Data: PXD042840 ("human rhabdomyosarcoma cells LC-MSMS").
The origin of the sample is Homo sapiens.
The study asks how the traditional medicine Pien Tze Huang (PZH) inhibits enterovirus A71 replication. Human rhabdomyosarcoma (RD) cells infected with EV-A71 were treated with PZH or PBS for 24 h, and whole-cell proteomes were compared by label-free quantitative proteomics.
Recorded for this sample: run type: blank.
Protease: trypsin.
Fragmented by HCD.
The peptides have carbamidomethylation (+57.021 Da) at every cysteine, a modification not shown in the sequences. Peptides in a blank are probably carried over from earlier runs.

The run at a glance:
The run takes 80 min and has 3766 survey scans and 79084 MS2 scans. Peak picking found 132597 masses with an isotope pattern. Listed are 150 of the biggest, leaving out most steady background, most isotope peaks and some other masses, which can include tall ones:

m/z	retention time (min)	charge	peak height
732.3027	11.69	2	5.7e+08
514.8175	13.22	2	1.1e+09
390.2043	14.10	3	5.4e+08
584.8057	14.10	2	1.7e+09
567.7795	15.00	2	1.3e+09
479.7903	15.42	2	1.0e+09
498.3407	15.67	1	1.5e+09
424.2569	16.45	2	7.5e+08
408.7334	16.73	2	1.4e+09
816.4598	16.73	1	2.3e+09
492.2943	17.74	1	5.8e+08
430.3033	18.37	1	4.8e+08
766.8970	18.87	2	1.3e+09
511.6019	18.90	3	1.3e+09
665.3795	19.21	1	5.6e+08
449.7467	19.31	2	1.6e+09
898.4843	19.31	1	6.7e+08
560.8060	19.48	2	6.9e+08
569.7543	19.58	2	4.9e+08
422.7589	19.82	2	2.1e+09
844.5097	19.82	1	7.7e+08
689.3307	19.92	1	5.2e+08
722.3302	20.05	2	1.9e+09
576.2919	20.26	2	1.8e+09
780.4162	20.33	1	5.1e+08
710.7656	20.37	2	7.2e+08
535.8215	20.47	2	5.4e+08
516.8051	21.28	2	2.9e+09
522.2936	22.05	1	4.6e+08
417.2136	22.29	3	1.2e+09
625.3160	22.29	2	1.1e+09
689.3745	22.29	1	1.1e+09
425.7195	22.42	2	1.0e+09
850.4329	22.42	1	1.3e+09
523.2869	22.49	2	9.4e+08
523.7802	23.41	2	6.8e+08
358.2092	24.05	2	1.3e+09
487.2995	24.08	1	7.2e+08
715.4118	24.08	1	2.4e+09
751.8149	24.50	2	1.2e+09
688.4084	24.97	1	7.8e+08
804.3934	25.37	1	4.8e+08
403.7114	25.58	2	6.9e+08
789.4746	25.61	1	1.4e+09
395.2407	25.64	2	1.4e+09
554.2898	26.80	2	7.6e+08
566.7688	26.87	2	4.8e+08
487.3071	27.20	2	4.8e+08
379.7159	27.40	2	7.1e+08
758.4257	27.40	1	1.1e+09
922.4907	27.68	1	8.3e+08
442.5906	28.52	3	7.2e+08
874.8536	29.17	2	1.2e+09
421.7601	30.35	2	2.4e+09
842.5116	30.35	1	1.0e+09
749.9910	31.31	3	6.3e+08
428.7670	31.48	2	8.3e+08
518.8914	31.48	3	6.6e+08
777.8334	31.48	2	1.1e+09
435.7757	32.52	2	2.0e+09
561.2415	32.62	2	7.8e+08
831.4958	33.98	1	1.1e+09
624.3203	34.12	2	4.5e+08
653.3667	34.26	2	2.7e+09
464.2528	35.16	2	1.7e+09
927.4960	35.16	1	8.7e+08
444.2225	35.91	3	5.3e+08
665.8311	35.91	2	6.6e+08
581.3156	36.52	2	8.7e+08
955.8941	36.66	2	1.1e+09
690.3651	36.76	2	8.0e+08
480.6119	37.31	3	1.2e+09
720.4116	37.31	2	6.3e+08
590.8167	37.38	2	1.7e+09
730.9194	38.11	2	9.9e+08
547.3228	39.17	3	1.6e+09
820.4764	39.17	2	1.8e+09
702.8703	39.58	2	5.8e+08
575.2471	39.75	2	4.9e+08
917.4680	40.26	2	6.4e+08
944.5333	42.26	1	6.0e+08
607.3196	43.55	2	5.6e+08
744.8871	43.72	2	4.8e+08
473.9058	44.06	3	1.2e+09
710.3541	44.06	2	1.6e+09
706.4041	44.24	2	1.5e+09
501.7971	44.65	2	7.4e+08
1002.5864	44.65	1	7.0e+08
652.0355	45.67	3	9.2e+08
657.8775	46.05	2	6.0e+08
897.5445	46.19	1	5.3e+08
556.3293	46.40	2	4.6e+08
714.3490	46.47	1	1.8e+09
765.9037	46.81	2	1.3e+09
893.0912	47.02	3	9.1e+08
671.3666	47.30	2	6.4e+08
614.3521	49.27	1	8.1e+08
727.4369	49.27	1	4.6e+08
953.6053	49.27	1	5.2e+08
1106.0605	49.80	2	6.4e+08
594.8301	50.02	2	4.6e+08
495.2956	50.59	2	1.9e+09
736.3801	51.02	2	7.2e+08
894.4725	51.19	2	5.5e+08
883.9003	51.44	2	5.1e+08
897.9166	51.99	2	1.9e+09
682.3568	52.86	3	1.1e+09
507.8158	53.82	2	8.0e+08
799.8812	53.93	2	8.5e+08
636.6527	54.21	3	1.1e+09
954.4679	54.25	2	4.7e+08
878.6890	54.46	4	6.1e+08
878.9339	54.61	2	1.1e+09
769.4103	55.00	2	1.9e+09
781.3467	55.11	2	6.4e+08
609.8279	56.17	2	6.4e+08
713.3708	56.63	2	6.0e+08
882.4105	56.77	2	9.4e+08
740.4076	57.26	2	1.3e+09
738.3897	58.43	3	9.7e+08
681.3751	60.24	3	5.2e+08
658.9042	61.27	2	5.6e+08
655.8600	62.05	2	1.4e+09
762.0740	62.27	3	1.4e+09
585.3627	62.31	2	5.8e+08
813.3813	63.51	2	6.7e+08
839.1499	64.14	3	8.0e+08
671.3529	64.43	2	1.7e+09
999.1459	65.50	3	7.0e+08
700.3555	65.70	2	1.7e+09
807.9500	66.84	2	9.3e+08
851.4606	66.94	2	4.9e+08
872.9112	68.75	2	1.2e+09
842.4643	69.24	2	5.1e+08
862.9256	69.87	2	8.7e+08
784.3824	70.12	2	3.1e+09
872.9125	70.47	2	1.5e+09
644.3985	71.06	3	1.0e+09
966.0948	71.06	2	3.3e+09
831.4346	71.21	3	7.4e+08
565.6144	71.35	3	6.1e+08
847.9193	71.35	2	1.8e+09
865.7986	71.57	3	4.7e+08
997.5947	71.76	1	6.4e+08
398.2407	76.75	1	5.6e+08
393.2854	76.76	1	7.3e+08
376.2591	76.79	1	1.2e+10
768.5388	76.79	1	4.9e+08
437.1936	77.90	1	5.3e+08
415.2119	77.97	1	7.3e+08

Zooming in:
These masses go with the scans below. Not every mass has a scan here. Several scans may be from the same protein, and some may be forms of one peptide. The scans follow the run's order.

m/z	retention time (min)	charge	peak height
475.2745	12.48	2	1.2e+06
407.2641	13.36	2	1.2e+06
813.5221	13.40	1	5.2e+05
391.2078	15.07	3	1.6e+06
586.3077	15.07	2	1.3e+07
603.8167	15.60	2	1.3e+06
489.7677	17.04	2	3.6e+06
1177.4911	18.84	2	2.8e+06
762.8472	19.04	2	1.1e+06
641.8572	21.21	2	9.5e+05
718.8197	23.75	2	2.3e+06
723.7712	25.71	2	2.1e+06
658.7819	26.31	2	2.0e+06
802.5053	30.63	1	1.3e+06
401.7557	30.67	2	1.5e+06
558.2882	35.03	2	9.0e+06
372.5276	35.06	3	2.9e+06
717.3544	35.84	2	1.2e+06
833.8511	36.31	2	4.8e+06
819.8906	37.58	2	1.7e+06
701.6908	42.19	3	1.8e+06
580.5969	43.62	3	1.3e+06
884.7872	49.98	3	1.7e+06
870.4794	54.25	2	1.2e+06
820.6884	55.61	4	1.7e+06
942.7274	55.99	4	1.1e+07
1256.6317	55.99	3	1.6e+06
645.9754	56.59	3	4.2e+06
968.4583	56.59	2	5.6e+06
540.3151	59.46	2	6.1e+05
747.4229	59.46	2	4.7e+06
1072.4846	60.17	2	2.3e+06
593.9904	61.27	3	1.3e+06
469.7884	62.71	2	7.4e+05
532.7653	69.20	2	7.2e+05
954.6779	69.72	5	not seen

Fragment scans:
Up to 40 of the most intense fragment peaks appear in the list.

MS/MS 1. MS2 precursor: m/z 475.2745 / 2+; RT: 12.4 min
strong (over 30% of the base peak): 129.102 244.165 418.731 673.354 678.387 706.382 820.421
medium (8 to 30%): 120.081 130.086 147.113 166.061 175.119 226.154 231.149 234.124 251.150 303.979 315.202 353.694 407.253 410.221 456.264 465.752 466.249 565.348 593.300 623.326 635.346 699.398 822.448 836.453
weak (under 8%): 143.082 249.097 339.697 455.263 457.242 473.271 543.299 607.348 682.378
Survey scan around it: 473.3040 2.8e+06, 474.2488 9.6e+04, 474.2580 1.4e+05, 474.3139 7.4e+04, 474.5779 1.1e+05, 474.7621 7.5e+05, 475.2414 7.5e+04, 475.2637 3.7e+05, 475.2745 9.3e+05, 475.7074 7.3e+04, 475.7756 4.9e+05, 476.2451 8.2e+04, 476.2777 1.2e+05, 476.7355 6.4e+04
Fragment assignments:
mz,ion
147.113,y1 +K
244.165,y2 +P
315.202,y3 +A
543.299,y5 +PM
699.398,y6 +R
836.453,y7 +H
418.731,y7++
251.150,b2 +IH
407.253,b3 +R
635.346,b5 +PM
706.382,b6 +A
353.694,b6++
129.102,y1-H2O
130.086,y1-NH3
226.154,y2-H2O
682.378,y6-NH3
410.221,y7-NH3++
607.348,a5
678.387,a6
Best candidate: IHRPMAPK, probability 99%
Source protein: CUE domain-containing protein 2 (CUEDC2, Q9H467)

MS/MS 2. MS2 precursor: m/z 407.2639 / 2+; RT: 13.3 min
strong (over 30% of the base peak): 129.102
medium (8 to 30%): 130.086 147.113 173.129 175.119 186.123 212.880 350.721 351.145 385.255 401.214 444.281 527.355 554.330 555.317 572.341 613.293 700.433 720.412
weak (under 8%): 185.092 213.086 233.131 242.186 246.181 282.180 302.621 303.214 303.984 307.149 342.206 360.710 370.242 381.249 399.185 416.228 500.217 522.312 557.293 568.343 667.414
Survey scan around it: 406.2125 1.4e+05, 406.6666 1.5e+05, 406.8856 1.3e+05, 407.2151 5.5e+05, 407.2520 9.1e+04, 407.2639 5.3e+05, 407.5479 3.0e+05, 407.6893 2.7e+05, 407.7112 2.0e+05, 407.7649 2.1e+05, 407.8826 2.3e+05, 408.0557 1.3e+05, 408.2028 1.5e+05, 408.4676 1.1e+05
Fragment assignments:
mz,ion
147.113,y1 +K
246.181,y2 +V
444.281,y4 +PT
572.341,y5 +Q
700.433,y6 +K
350.721,y6++
242.186,b2 +IK
370.242,b3 +Q
568.343,b5 +PT
667.414,b6 +V
129.102,y1-H2O
130.086,y1-NH3
554.330,y5-H2O
555.317,y5-NH3
342.206,y6-NH3++
Best candidate: IKQPTVK, probability 99%
Source protein: Testican-2 (SPOCK2, Q92563)

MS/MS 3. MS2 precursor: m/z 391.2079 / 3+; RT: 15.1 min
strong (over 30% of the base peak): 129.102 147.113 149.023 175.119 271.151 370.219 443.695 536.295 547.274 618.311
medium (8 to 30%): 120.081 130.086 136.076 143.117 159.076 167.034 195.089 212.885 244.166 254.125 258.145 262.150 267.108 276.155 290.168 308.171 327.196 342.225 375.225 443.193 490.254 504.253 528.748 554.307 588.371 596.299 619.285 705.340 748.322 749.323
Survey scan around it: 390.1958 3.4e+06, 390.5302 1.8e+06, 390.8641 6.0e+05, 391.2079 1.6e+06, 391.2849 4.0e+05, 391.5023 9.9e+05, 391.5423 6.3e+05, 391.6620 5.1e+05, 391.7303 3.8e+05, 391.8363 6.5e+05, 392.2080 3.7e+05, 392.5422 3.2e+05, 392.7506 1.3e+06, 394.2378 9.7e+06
Fragment assignments:
mz,ion
147.113,y1 +K
276.155,y2 +E
375.225,y3 +V
490.254,y4 +D
547.274,y5 +G
618.311,y6 +A
705.340,y7 +S
271.151,b2 +NR
370.219,b3 +V
554.307,b5 +PS
129.102,y1-H2O
130.086,y1-NH3
258.145,y2-H2O
254.125,b2-NH3
536.295,b5-H2O
504.253,b10-H2O++
342.225,a3
159.076,internal SA
Best candidate: NRVPSAGDVEK, probability 99%
Source protein: Mitochondrial import receptor subunit TOM34 (TOMM34, Q15785)

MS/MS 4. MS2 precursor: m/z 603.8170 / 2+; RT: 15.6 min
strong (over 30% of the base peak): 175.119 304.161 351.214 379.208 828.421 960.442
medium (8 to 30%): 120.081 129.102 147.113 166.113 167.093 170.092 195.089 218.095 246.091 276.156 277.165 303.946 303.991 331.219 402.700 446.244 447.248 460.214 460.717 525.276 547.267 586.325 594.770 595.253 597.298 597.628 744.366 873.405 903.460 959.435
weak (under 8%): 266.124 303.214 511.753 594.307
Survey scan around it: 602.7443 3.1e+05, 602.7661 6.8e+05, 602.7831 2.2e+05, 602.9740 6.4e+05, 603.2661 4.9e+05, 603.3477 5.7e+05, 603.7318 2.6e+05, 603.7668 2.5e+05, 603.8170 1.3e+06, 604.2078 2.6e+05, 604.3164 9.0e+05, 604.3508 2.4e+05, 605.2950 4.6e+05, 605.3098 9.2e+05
Fragment assignments:
mz,ion
175.119,y1 +R
304.161,y2 +E
828.421,y7
511.753,y9++ +GH
547.267,y10++ +A
379.208,b4
903.460,b9
351.214,a4
167.093,internal GH-CO
195.089,internal GH
266.124,internal AGH
Best candidate: IAGHPLAQN[Deamidated]ER, probability 99%
Source protein: Sorting nexin-12 (SNX12, Q9UMY4)

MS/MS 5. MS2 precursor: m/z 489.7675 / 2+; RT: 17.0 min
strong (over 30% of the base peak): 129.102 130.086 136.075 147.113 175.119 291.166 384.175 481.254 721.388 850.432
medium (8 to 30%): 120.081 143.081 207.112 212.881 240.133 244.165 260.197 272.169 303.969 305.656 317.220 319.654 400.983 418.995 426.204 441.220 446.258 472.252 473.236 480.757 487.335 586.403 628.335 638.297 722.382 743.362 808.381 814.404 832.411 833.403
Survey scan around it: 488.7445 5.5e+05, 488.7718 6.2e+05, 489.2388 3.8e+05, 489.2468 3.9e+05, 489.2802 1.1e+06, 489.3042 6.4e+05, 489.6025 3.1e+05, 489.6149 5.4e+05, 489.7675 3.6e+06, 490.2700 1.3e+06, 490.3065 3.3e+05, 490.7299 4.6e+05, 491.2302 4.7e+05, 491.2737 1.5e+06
Fragment assignments:
mz,ion
147.113,y1 +K
260.197,y2 +L
317.220,y3 +G
446.258,y4 +E
721.388,y6 +FQ
850.432,y7 +E
129.102,y1-H2O
130.086,y1-NH3
833.403,y7-NH3
240.133,b2-H2O
814.404,b7-H2O
480.757,p-H2O++
481.254,p-NH3++
120.081,F immonium
Best candidate: KEFQEGLK, probability 99%
Source protein: Cholinesterase (BCHE, P06276)

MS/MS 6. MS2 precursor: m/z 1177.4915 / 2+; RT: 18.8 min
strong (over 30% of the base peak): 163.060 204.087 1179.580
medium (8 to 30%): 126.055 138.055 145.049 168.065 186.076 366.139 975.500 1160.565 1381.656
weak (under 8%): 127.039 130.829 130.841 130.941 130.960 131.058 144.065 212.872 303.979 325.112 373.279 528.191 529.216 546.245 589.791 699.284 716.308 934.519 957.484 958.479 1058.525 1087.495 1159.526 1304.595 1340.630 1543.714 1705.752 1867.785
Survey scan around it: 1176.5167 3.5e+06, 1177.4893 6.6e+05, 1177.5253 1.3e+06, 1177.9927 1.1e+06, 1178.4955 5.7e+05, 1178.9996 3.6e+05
Fragment assignments:
mz,ion
373.279,y3 +IIK
716.308,b6
699.284,b6-NH3
138.055,ox HexNAc fragment
144.065,ox HexNAc fragment
168.065,ox HexNAc-2H2O
186.076,ox HexNAc-H2O
204.087,ox HexNAc
366.139,ox HexHexNAc
528.191,ox Hex2HexNAc
589.791,Y1++
975.500,Y0
1381.656,Y2
1543.714,Y3
1705.752,Y4
1867.785,Y5
Best candidate: EN[Glycan:HexNAc2Hex6]ETEIIK, probability 90%
Source protein: Cholinesterase (BCHE, P06276) (or a close relative)

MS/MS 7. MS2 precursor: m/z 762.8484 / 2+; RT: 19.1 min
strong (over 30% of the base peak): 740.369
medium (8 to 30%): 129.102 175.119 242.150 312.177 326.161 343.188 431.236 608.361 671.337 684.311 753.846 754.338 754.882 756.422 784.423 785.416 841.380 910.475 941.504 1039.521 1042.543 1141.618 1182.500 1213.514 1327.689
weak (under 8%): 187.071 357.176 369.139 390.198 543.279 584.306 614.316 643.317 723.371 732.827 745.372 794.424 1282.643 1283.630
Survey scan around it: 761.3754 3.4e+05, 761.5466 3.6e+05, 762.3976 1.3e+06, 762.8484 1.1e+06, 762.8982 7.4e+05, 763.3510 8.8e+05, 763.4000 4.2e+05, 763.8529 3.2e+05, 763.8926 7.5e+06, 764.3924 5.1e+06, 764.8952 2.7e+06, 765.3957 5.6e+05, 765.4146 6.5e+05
Fragment assignments:
mz,ion
175.119,y1 +R
312.177,y2 +H
841.380,y7
1182.500,y10 +PED
343.188,b2 +WR
684.311,b5 +PED
1213.514,b10
326.161,b2-NH3
753.846,p-H2O++
754.338,p-NH3++
Best candidate: WRPEDAEEAEHR, probability 90%
Source protein: Histone RNA hairpin-binding protein (SLBP, Q14493)

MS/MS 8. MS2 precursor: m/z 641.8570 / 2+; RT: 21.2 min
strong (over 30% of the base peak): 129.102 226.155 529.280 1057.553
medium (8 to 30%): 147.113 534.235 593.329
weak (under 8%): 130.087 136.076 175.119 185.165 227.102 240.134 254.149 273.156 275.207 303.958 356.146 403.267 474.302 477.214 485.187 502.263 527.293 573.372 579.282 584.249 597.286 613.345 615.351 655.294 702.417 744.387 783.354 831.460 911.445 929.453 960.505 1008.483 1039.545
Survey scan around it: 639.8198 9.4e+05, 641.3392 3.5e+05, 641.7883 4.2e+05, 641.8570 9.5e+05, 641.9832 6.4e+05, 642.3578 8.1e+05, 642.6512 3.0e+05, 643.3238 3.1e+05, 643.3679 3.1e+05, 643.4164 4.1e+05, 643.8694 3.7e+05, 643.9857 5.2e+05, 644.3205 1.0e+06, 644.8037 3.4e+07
Fragment assignments:
mz,ion
147.113,y1 +K
275.207,y2 +K
403.267,y3 +Q
474.302,y4 +A
573.372,y5 +V
702.417,y6 +E
831.460,y7 +E
960.505,y8 +E
1057.553,y9 +P
529.280,y9++
593.329,y10++ +K
226.155,b2 +PK
1008.483,b9
129.102,y1-H2O
130.087,y1-NH3
1039.545,y9-H2O
227.102,internal PE
356.146,internal PEE
485.187,internal PEEE
655.294,internal PEEEVA
Best candidate: PKPEEEVAQKK, probability 99%
Source protein: Large ribosomal subunit protein uL22 (RPL17, P18621)

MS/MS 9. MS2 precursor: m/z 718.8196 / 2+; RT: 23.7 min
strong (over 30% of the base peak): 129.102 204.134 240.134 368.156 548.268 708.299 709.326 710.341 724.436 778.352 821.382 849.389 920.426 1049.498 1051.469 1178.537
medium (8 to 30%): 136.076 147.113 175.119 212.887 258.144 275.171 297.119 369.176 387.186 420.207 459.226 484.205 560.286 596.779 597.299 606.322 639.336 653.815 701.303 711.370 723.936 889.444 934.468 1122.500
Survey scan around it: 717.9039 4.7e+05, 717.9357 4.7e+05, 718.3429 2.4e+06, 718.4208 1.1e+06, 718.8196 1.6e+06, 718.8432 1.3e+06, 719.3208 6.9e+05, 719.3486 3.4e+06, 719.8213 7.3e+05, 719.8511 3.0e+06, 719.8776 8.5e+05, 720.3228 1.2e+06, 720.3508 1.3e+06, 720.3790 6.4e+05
Fragment assignments:
mz,ion
175.119,y1 +R
778.352,y7
849.389,y8 +A
920.426,y9 +A
1051.469,y10 +M
1122.500,y11 +A
297.119,b4-H2O
368.156,b5-H2O
Best candidate: EGGAAMAAGESMAQR, probability 90%
Source protein: Oligoribonuclease, mitochondrial (REXO2, Q9Y3B8)

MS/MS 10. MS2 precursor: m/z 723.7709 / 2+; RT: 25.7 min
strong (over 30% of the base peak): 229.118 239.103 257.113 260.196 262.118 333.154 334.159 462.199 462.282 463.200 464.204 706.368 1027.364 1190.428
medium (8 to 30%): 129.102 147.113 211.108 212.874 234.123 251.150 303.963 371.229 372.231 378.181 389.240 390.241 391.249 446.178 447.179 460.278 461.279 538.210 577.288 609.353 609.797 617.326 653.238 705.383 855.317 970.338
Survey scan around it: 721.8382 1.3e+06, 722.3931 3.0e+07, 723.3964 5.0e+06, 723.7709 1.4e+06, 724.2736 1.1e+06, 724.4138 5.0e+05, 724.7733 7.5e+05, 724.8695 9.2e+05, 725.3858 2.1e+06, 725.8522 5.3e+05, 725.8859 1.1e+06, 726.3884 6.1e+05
Fragment assignments: nothing assigned
Best candidate: no confident match

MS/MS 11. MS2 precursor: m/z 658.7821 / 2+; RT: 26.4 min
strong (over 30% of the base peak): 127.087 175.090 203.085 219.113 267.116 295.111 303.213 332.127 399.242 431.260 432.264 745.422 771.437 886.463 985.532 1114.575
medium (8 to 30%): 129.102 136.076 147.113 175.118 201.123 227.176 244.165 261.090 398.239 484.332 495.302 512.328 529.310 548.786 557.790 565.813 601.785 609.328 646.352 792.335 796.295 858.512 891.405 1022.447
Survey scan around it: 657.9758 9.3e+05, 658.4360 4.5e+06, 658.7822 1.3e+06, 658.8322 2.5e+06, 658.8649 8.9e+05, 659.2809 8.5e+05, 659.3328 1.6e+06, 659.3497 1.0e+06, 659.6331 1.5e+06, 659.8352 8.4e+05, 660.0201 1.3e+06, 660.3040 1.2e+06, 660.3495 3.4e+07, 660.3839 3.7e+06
Fragment assignments:
mz,ion
147.113,y1 +K
792.335,y7
891.405,y8 +V
1022.447,y9 +M
295.111,b2 +YM
129.102,y1-H2O
267.116,a2
136.076,Y immonium
Best candidate: YMMVDSAEDQK, probability 90%
Source protein: CUE domain-containing protein 2 (CUEDC2, Q9H467)
Probable co-eluting peptide: AMEVDIEERPK (2+), giving b2 203.085, y2 244.165, b3 332.127, y4 529.310, y6 771.437, y7 886.463, y8 985.532, y9 1114.575

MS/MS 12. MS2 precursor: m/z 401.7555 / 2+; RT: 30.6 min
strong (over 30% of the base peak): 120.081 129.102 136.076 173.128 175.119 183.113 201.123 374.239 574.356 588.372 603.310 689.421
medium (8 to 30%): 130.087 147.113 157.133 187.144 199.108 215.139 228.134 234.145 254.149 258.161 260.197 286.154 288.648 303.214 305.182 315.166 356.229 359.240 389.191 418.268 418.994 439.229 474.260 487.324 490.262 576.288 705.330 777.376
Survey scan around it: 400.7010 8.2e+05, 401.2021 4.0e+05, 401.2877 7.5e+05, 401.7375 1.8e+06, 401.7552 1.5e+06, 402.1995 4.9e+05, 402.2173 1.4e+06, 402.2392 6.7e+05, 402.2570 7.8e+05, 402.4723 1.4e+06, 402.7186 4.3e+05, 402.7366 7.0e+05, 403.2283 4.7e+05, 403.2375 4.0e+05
Fragment assignments:
mz,ion
147.113,y1 +K
234.145,y2 +S
305.182,y3 +A
418.268,y4 +L
588.372,y6 +GL
689.421,y7 +T
215.139,b2 +IT
129.102,y1-H2O
130.087,y1-NH3
201.123,y4-NH3++
254.149,b3-H2O
187.144,a2
Best candidate: ITGLLASK, probability 99%
Source protein: PHD finger protein 20-like protein 1 (PHF20L1, A8MW92)

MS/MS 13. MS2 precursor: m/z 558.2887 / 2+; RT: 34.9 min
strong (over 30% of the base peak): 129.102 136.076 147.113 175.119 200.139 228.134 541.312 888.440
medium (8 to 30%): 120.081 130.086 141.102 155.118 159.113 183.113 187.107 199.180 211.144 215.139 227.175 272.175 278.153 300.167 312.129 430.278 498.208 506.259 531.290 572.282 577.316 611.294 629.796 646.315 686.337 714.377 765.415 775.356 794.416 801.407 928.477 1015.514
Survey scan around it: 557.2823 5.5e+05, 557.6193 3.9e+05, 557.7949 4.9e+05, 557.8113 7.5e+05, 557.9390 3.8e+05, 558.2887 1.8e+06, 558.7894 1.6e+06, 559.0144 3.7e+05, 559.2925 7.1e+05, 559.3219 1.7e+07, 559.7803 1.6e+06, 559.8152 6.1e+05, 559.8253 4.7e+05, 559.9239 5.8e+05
Fragment assignments:
mz,ion
147.113,y1 +K
278.153,y2 +M
577.316,y4 +WL
714.377,y5 +H
801.407,y6 +S
888.440,y7 +S
228.134,b2 +NL
129.102,y1-H2O
130.086,y1-NH3
200.139,a2
312.129,internal SSH
498.208,internal SSHW
Best candidate: NLSSHWLMK, probability 99%
Source protein: Thymocyte nuclear protein 1 (THYN1, Q9P016)

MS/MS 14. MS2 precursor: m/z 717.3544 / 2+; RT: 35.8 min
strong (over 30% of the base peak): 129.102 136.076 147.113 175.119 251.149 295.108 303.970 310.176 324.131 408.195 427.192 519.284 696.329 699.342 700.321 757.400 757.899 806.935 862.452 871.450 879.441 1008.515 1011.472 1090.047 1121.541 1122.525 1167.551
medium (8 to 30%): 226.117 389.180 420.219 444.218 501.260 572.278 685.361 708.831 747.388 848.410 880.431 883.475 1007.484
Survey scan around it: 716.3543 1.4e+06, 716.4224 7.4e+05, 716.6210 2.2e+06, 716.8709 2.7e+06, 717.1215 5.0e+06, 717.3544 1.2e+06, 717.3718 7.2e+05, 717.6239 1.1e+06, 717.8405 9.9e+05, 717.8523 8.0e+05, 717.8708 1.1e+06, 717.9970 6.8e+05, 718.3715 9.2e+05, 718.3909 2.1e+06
Fragment assignments:
mz,ion
175.119,y1 +R
879.441,y7
1121.541,y9 +NQ
427.192,b4
699.342,y6-NH3
708.831,p-NH3++
389.180,internal QYP
136.076,Y immonium
Best candidate: SPQNQYPAELMR, probability 25%; or Q[Ammonia-loss]KEGNFDIVSGTR, probability 20%; or QKEGN[Ammonia-loss]FDIVSGTR, probability 15%; or anything else, probability 40%

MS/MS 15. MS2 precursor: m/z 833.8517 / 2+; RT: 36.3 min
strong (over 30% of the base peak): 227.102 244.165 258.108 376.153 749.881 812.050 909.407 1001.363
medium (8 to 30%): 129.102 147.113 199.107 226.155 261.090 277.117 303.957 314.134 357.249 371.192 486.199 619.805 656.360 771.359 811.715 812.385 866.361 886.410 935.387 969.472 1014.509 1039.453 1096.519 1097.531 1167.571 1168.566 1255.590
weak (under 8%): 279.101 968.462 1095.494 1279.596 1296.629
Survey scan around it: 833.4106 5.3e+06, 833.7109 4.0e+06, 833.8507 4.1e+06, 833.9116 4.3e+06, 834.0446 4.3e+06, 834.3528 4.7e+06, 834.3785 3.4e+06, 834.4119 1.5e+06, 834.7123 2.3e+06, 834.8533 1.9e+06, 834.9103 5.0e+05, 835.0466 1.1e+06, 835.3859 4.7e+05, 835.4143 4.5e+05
Fragment assignments:
mz,ion
279.101,y2 +EM
376.153,y3 +P
277.117,b2 +FE
261.090,y2-H2O
486.199,y4-H2O
Best candidate: FESPESQASAEQPEM, probability 60%; or anything else, probability 40%
Source protein: Vacuolar protein sorting-associated protein 26A (VPS26A, O75436), if the peptide is right

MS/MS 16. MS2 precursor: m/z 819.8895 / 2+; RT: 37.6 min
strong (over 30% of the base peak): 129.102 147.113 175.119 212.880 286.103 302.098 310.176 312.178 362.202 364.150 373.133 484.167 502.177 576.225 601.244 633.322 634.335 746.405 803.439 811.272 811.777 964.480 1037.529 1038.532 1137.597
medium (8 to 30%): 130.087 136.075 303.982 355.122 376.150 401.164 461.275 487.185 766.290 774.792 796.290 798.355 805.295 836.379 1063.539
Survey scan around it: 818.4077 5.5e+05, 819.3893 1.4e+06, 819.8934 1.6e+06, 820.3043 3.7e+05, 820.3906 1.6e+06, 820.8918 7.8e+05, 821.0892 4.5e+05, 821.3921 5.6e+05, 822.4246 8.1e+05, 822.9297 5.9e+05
Fragment assignments:
mz,ion
147.113,y1 +K
836.379,y7
964.480,y8 +K
1063.539,y9 +V
376.150,b3 +[Gln->pyro-Glu]-QYT
576.225,b5 +EA
129.102,y1-H2O
130.087,y1-NH3
487.185,b4-H2O
136.075,Y immonium
Best candidate: [Gln->pyro-Glu]-QYTEAVKDCTEALK, probability 90%
Source protein: Mitochondrial import receptor subunit TOM34 (TOMM34, Q15785)

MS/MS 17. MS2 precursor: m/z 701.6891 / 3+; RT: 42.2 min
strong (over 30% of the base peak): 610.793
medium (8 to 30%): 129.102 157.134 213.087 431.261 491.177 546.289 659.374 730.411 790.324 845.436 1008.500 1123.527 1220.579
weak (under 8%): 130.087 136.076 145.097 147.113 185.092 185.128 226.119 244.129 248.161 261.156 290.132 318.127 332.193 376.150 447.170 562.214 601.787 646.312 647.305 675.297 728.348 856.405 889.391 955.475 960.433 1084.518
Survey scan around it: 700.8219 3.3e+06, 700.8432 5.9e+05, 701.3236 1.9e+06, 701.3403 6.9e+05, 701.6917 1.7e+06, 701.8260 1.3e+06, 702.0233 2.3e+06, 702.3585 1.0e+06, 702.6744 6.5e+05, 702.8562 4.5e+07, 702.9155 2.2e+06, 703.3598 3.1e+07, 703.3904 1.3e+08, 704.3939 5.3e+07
Fragment assignments:
mz,ion
147.113,y1 +K
248.161,y2 +T
1123.527,y9
129.102,y1-H2O
130.087,y1-NH3
145.097,a2
136.076,Y immonium
Best candidate: TANKDHLVTAYN[Deamidated]HLFETK, probability 30%; or TAN[Deamidated]KDHLVTAYNHLFETK, probability 20%; or STDRKSAVEAQNEVTENPK, probability 15%; or anything else, probability 35%
Source protein: Peptidyl-prolyl cis-trans isomerase FKBP3 (FKBP3, Q00688), if the peptide is right

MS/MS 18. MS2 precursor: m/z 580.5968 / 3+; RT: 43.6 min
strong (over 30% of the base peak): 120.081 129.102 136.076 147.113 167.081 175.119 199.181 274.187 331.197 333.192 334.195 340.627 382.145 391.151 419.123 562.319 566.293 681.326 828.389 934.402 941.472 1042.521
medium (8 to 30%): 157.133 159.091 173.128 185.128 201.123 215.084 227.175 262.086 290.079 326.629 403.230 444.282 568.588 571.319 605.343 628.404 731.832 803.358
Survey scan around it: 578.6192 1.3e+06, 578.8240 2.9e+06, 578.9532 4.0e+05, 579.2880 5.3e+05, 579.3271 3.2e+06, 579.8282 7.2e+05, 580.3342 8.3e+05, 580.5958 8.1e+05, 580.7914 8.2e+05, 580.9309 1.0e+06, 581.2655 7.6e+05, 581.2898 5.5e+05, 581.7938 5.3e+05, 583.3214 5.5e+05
Fragment assignments:
mz,ion
175.119,y1 +R
274.187,y2 +V
403.230,y3 +E
566.293,y4 +Y
681.326,y5 +D
828.389,y6 +F
941.472,y7 +L
1042.521,y8 +T
731.832,y12-H2O++
340.627,b6-H2O++
391.151,b7-H2O++
120.081,F immonium
136.076,Y immonium
Best candidate: QMEDGHTLFDYEVR, probability 99%
Source protein: E3 ubiquitin-protein ligase UHRF1 (UHRF1, Q96T88)

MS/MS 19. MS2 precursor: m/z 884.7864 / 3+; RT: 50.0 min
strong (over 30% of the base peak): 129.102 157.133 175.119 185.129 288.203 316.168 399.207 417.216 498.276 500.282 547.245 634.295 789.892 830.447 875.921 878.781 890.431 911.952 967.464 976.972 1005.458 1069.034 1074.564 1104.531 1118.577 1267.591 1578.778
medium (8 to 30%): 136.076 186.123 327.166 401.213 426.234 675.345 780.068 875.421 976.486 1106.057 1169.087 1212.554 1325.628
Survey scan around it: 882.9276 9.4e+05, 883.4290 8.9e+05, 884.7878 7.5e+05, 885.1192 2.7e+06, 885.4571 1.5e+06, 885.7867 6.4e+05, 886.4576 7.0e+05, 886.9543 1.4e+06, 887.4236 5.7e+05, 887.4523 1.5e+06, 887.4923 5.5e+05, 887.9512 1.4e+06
Fragment assignments:
mz,ion
175.119,y1 +R
547.245,y4 +ENE
675.345,y5 +K
890.431,y7 +SQ
1005.458,y8 +D
1104.531,y9 +V
1267.591,y10 +Y
634.295,y10++
1578.778,y13 +PTI
789.892,y13++
911.952,y15++ +PF
976.486,y16++ +E
1069.034,y18++ +GK
1118.577,y19++ +V
1169.087,y20++ +T
185.129,b2 +AL
316.168,b3 +M
417.216,b4 +T
830.447,b8
1074.564,b10 +PF
967.464,y16-H2O++
399.207,b4-H2O
498.276,b5-H2O
157.133,a2
878.781,p-H2O+++
186.123,internal GK
136.076,Y immonium
Best candidate: ALMTVGKEPFPTIYVDSQKENER, probability 99%
Source protein: Asparagine--tRNA ligase, cytoplasmic (NARS1, O43776)

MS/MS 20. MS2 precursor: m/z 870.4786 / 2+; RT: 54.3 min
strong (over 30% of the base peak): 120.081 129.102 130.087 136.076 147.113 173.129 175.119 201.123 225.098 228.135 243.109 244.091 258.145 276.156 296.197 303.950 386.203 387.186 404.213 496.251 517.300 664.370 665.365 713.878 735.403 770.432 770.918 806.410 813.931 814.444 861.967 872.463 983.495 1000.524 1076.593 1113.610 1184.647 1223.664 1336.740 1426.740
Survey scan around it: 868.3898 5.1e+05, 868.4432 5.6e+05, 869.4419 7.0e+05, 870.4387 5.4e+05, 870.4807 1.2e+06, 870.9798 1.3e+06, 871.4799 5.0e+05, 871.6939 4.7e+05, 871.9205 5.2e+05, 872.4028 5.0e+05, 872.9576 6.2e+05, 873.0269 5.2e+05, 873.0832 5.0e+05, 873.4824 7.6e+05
Fragment assignments:
mz,ion
147.113,y1 +K
276.156,y2 +E
404.213,y3 +Q
517.300,y4 +I
664.370,y5 +F
735.403,y6 +A
872.463,y7 +H
1000.524,y8 +Q
1113.610,y9 +L
1184.647,y10 +A
1426.740,y12 +NQ
713.878,y12++
770.432,y13++ +I
813.931,y14++ +S
201.123,b2 +IS
1076.593,b10
1223.664,b11 +F
1336.740,b12 +I
129.102,y1-H2O
130.087,y1-NH3
258.145,y2-H2O
386.203,y3-H2O
387.186,y3-NH3
983.495,y8-NH3
296.197,b3-H2O
173.129,a2
861.967,p-NH3++
228.135,internal IN
243.109,internal NQ
120.081,F immonium
Best candidate: ISINQALQHAFIQEK, probability 99%
Source protein: Serine/threonine-protein kinase PRP4 homolog (PRP4K, Q13523)

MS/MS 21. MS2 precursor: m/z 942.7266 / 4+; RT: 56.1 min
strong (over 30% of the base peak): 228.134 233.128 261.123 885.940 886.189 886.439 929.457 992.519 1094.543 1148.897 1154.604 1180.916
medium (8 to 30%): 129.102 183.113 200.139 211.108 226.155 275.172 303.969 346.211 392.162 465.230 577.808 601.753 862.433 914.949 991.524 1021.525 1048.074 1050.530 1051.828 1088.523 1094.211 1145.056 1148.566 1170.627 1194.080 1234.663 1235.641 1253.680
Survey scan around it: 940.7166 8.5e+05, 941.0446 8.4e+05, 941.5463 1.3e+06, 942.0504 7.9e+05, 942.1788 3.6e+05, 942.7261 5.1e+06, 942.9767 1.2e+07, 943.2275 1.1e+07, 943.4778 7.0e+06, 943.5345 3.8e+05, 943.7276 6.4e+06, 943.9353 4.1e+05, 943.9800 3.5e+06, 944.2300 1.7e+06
Fragment assignments:
mz,ion
275.172,y2 +QK
346.211,y3 +A
929.457,y8
465.230,y8++
1154.604,y10 +PK
577.808,y10++
1253.680,y11 +V
991.524,y17++
1048.074,y18++ +L
1234.663,y21++ +EMI
992.519,y25+++
1021.525,y26+++ +S
1050.530,y27+++ +S
1094.211,y28+++ +M
1148.566,y29+++ +Y
1180.916,y30+++ +P
885.940,y30++++
228.134,b2 +IN
129.102,y1-H2O
211.108,b2-NH3
200.139,a2
226.155,internal PK
233.128,internal PY-CO
261.123,internal PY
392.162,internal PYM
886.189,y30++++ 13C
886.439,y30++++ 13C2
1094.543,y28+++ 13C
1148.897,y29+++ 13C
Best candidate: INPYMSSPCHIEMILTEKEQIVPKPEEEVAQK, probability 90%
Source protein: Large ribosomal subunit protein uL22 (RPL17, P18621)

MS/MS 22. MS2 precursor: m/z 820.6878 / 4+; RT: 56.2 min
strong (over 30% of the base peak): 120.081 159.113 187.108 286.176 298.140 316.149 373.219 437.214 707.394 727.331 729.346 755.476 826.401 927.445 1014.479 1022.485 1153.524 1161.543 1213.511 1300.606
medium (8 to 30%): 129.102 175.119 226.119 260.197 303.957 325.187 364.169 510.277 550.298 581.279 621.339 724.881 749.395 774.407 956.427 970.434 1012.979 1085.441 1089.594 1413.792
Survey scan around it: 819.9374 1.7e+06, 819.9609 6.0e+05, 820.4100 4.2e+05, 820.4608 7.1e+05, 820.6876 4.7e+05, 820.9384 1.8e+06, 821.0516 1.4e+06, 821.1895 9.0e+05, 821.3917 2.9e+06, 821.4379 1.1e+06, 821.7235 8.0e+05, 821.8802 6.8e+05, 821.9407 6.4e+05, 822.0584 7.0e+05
Fragment assignments:
mz,ion
260.197,y2 +LK
755.476,y7
187.108,b2 +SV
286.176,b3 +V
724.881,b14++
129.102,y1-H2O
159.113,a2
Best candidate: SVVLMSHLGRPDGVPM[Oxidation]PDKYSLEPVAVELK, probability 55%; or SVVLM[Oxidation]SHLGRPDGVPMPDKYSLEPVAVELK, probability 5%; or anything else, probability 40%
The peaks do not settle the modification site.
Source protein: Phosphoglycerate kinase 1 (PGK1, P00558), if the peptide is right
Probable co-eluting peptide: DALHLAQTNGMFFSTVGCHPTR (3+), giving y1 175.119, y3 373.219, b4 437.214, y4 510.277, b5 550.298, b6 621.339, y6 727.331, b7 749.395, y7 826.401, y8 927.445, y9 1014.479, y10 1161.543

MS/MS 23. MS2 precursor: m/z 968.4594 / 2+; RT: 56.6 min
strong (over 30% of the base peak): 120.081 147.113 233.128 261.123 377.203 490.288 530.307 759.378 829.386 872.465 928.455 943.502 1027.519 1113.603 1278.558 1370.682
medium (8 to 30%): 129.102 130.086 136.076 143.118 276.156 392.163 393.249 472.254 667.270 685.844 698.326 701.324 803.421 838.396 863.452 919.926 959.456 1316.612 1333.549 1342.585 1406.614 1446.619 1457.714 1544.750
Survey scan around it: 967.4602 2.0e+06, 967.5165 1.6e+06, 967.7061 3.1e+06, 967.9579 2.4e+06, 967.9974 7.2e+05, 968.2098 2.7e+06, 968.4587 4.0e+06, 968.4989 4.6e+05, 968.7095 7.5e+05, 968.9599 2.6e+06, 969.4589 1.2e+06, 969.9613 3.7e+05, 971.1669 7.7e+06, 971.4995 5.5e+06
Fragment assignments:
mz,ion
147.113,y1 +K
276.156,y2 +E
377.203,y3 +T
490.288,y4 +L
863.452,y7 +EMI
1113.603,y9 +HI
1370.682,y11 +PC
685.844,y11++
1457.714,y12 +S
1544.750,y13 +S
838.396,y14++ +M
919.926,y15++ +Y
261.123,b2 +PY
392.163,b3 +M
1333.549,b11
667.270,b11++
1446.619,b12 +I
129.102,y1-H2O
130.086,y1-NH3
829.386,y14-H2O++
233.128,a2
959.456,p-H2O++
136.076,Y immonium
Best candidate: PYMSSPCHIEMILTEK, probability 99%
Source protein: Large ribosomal subunit protein uL22 (RPL17, P18621)

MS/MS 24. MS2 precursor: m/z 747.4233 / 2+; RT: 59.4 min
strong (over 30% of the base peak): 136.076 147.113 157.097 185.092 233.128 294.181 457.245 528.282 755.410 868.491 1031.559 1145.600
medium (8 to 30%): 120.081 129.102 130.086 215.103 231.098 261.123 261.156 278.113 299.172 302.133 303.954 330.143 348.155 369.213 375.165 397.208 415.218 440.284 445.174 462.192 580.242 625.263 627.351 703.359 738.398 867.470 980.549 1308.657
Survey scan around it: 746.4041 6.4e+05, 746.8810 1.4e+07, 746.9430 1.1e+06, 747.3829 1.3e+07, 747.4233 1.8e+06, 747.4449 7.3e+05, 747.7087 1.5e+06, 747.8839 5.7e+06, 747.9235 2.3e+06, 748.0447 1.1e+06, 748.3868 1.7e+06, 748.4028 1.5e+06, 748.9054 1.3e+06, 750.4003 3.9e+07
Fragment assignments:
mz,ion
147.113,y1 +K
261.156,y2 +N
867.470,y7
980.549,y8 +I
215.103,b2 +VD
302.133,b3 +S
415.218,b4 +L
129.102,y1-H2O
130.086,y1-NH3
397.208,b4-H2O
738.398,b7-H2O
Best candidate: VDSLVIEHIQVNK, probability 99%
Source protein: Large ribosomal subunit protein uL22 (RPL17, P18621)

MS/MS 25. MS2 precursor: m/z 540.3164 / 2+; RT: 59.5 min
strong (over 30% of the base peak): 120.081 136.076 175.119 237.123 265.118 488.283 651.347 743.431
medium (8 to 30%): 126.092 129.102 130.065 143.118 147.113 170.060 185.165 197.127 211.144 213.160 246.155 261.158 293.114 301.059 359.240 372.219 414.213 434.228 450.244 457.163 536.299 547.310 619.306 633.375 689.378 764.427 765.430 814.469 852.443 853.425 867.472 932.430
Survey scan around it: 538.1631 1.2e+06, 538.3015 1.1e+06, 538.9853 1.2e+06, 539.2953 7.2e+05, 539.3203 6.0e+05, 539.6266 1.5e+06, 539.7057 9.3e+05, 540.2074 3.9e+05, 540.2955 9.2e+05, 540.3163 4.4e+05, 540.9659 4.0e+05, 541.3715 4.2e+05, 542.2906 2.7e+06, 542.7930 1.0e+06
Relative to scan 24, the neutral mass is about 414.21 Da lighter. The two peak together, so the shorter may have broken off the longer in the ion source. Shared peaks include that scan's y1, y2 and y7.
Fragment assignments:
mz,ion
147.113,y1 +K
261.158,y2 +N
488.283,y4 +QV
867.472,y7 +EHI
213.160,b2 +VI
129.102,y1-H2O
185.165,a2
Best candidate: VIEHIQVNK, probability 60%; or anything else, probability 40%
Source protein: Large ribosomal subunit protein uL22 (RPL17, P18621), if the peptide is right

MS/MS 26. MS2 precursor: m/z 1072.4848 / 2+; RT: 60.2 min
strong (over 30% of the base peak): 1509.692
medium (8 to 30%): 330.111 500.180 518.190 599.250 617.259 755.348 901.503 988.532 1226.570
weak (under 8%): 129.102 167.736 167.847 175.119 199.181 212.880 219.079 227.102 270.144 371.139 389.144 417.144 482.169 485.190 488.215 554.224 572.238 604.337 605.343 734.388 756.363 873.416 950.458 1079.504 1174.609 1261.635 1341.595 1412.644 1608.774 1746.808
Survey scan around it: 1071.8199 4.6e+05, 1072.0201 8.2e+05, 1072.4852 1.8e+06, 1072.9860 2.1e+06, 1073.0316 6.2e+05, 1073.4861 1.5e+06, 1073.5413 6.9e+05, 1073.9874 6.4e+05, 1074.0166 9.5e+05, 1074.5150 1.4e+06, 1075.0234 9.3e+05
Fragment assignments:
mz,ion
175.119,y1 +R
605.343,y5
734.388,y6 +E
950.458,y8 +TD
1079.504,y9 +E
1226.570,y10 +F
1341.595,y11 +D
1412.644,y12 +A
1509.692,y13 +P
755.348,y13++
1608.774,y14 +V
330.111,b3-H2O
417.144,b4-H2O
518.190,b5-H2O
617.259,b6-H2O
219.079,internal SM
Best candidate: ESMSTVPADFETDESVLMR, probability 99%
Source protein: Histone RNA hairpin-binding protein (SLBP, Q14493)
Probable co-eluting peptide: ILGDPEEESWSPSLTNLEK (2+), giving y8 901.503, y9 988.532, y10 1174.609, y11 1261.635

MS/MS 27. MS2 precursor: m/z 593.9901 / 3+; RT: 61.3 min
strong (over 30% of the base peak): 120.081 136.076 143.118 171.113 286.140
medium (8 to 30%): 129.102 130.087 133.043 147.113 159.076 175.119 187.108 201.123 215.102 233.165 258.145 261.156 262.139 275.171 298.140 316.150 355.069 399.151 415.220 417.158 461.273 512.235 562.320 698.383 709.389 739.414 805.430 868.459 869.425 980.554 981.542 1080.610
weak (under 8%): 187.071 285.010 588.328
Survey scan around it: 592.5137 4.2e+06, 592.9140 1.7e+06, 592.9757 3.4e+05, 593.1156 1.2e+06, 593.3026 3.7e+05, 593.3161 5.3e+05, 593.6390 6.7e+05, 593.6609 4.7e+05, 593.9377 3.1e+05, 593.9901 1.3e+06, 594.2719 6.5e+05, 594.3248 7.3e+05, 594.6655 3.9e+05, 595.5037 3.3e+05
Fragment assignments:
mz,ion
147.113,y1 +K
262.139,y2 +N[Deamidated]
739.414,y6
868.459,y7 +E
981.542,y8 +I
1080.610,y9 +V
698.383,y12++ +DSL
805.430,y14++ +DV
171.113,b2 +GL
286.140,b3 +D
129.102,y1-H2O
130.087,y1-NH3
143.118,a2
258.145,a3
187.108,internal DV-CO
201.123,internal SL
215.102,internal DV
298.140,internal DSL-H2O
316.150,internal DSL
415.220,internal VDSL
Best candidate: GLDVDSLVIEHIQVN[Deamidated]K, probability 90%
Source protein: Large ribosomal subunit protein uL22 (RPL17, P18621)

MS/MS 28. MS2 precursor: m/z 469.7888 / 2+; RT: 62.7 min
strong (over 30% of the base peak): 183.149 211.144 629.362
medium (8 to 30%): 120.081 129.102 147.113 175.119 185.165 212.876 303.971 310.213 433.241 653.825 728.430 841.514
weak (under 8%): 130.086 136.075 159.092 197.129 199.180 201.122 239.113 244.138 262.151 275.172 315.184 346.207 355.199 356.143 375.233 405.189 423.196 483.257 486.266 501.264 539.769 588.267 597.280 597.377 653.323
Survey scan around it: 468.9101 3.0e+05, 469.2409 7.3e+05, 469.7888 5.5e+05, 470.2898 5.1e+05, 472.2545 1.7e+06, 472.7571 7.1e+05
Fragment assignments:
mz,ion
147.113,y1 +K
275.172,y2 +Q
346.207,y3 +A
433.241,y4 +S
629.362,y6 +PV
315.184,y6++
728.430,y7 +V
841.514,y8 +L
211.144,b2 +PL
310.213,b3 +V
129.102,y1-H2O
130.086,y1-NH3
183.149,a2
197.129,internal VP
355.199,internal PVSA
483.257,internal PVSAQ
Best candidate: PLVPVSAQK, probability 99%
Source protein: Mitochondrial import receptor subunit TOM34 (TOMM34, Q15785)

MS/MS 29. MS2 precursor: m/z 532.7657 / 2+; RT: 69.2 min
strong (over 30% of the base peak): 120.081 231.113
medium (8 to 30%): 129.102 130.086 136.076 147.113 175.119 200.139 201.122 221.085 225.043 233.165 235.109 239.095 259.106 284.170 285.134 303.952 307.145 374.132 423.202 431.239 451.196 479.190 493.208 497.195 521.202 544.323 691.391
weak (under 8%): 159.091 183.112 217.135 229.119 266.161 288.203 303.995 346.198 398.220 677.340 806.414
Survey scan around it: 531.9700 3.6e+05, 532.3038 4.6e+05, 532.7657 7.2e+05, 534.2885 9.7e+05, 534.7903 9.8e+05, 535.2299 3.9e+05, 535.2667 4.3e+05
Fragment assignments:
mz,ion
147.113,y1 +K
284.170,y2 +H
431.239,y3 +F
544.323,y4 +L
691.391,y5 +F
346.198,y5++
806.414,y6 +D
259.106,b2 +[Gln->pyro-Glu]-QF
374.132,b3 +D
521.202,b4 +F
129.102,y1-H2O
130.086,y1-NH3
266.161,y2-H2O
451.196,b7-NH3++
231.113,a2
493.208,a4
285.134,internal FH
398.220,internal LFH
120.081,F immonium
Best candidate: [Gln->pyro-Glu]-QFDFLFHK, probability 99%
Source protein: Probable RNA-binding protein 18 (RBM18, Q96H35)

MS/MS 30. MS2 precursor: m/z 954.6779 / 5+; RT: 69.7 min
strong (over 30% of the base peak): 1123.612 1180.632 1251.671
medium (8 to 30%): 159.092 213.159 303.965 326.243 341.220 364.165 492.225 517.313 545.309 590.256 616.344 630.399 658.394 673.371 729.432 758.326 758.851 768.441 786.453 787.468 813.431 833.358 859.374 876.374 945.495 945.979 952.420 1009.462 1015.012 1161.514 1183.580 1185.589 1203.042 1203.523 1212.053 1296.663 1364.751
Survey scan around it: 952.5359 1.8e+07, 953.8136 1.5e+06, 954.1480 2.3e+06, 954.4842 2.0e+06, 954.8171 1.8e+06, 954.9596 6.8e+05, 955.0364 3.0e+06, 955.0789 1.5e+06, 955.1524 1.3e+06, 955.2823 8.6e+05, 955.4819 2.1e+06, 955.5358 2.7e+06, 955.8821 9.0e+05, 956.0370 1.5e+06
Fragment assignments: nothing assigned
Best candidate: unknown

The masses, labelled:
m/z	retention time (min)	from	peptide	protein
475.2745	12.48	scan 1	IHRPMAPK	CUEDC2
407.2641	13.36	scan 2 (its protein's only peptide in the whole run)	IKQPTVK	SPOCK2 (rests on one peptide)
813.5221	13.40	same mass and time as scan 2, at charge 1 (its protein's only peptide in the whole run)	IKQPTVK	SPOCK2 (rests on one peptide)
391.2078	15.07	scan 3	NRVPSAGDVEK	TOMM34
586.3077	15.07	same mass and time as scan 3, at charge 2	NRVPSAGDVEK	TOMM34
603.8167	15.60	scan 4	IAGHPLAQN[Deamidated]ER	SNX12
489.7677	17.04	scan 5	KEFQEGLK	BCHE
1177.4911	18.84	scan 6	EN[Glycan:HexNAc2Hex6]ETEIIK	BCHE (or a close relative)
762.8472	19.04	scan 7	WRPEDAEEAEHR	SLBP
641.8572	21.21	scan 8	PKPEEEVAQKK	RPL17
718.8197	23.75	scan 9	EGGAAMAAGESMAQR	REXO2
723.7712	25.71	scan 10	unlabelled	-
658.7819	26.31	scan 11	YMMVDSAEDQK	CUEDC2
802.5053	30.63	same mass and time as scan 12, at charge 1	ITGLLASK	PHF20L1
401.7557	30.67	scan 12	ITGLLASK	PHF20L1
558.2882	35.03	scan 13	NLSSHWLMK	THYN1
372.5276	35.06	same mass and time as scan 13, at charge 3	NLSSHWLMK	THYN1
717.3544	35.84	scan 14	SPQNQYPAELMR (only a guess)	-
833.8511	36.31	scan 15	FESPESQASAEQPEM (uncertain)	VPS26A, if the peptide is right
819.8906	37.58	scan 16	[Gln->pyro-Glu]-QYTEAVKDCTEALK	TOMM34
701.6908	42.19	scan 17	TANKDHLVTAYN[Deamidated]HLFETK (only a guess)	FKBP3, if the peptide is right
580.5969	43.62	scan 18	QMEDGHTLFDYEVR	UHRF1
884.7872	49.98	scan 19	ALMTVGKEPFPTIYVDSQKENER	NARS1
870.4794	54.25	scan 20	ISINQALQHAFIQEK	PRP4K
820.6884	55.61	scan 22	SVVLMSHLGRPDGVPM[Oxidation]PDKYSLEPVAVELK (uncertain)	PGK1, if the peptide is right
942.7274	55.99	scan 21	INPYMSSPCHIEMILTEKEQIVPKPEEEVAQK	RPL17
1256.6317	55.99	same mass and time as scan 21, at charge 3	INPYMSSPCHIEMILTEKEQIVPKPEEEVAQK	RPL17
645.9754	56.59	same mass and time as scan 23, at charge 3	PYMSSPCHIEMILTEK	RPL17
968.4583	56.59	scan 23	PYMSSPCHIEMILTEK	RPL17
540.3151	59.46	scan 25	VIEHIQVNK (uncertain)	RPL17, if the peptide is right
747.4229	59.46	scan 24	VDSLVIEHIQVNK	RPL17
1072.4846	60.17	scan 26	ESMSTVPADFETDESVLMR	SLBP
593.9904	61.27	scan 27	GLDVDSLVIEHIQVN[Deamidated]K	RPL17
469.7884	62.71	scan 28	PLVPVSAQK	TOMM34
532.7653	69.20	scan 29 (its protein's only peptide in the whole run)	[Gln->pyro-Glu]-QFDFLFHK	RBM18 (rests on one peptide)
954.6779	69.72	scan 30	unlabelled	-

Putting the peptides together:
- Scans 1 and 11: 2 peptides of CUE domain-containing protein 2 (CUEDC2, Q9H467). These scans cover residues 220-238 of its 287 residues.
- Scans 3, 16 and 28: 3 peptides of Mitochondrial import receptor subunit TOM34 (TOMM34, Q15785). These scans cover residues 148-156, 182-192 and 242-255 of its 309 residues.
- Scans 5 and 6: 2 peptides of Cholinesterase (BCHE, P06276). These scans cover residues 283-290 and 376-383 of its 602 residues. 1 of the peptides could also come from a close relative.
- Scans 7 and 26: 2 peptides of Histone RNA hairpin-binding protein (SLBP, Q14493). These scans cover residues 40-51 and 119-137 of its 270 residues.
- Scans 8, 21, 23, 24 and 27: 5 peptides of Large ribosomal subunit protein uL22 (RPL17, P18621). These scans cover residues 106-121 and 136-168 of its 184 residues. Scan 25 may belong here too.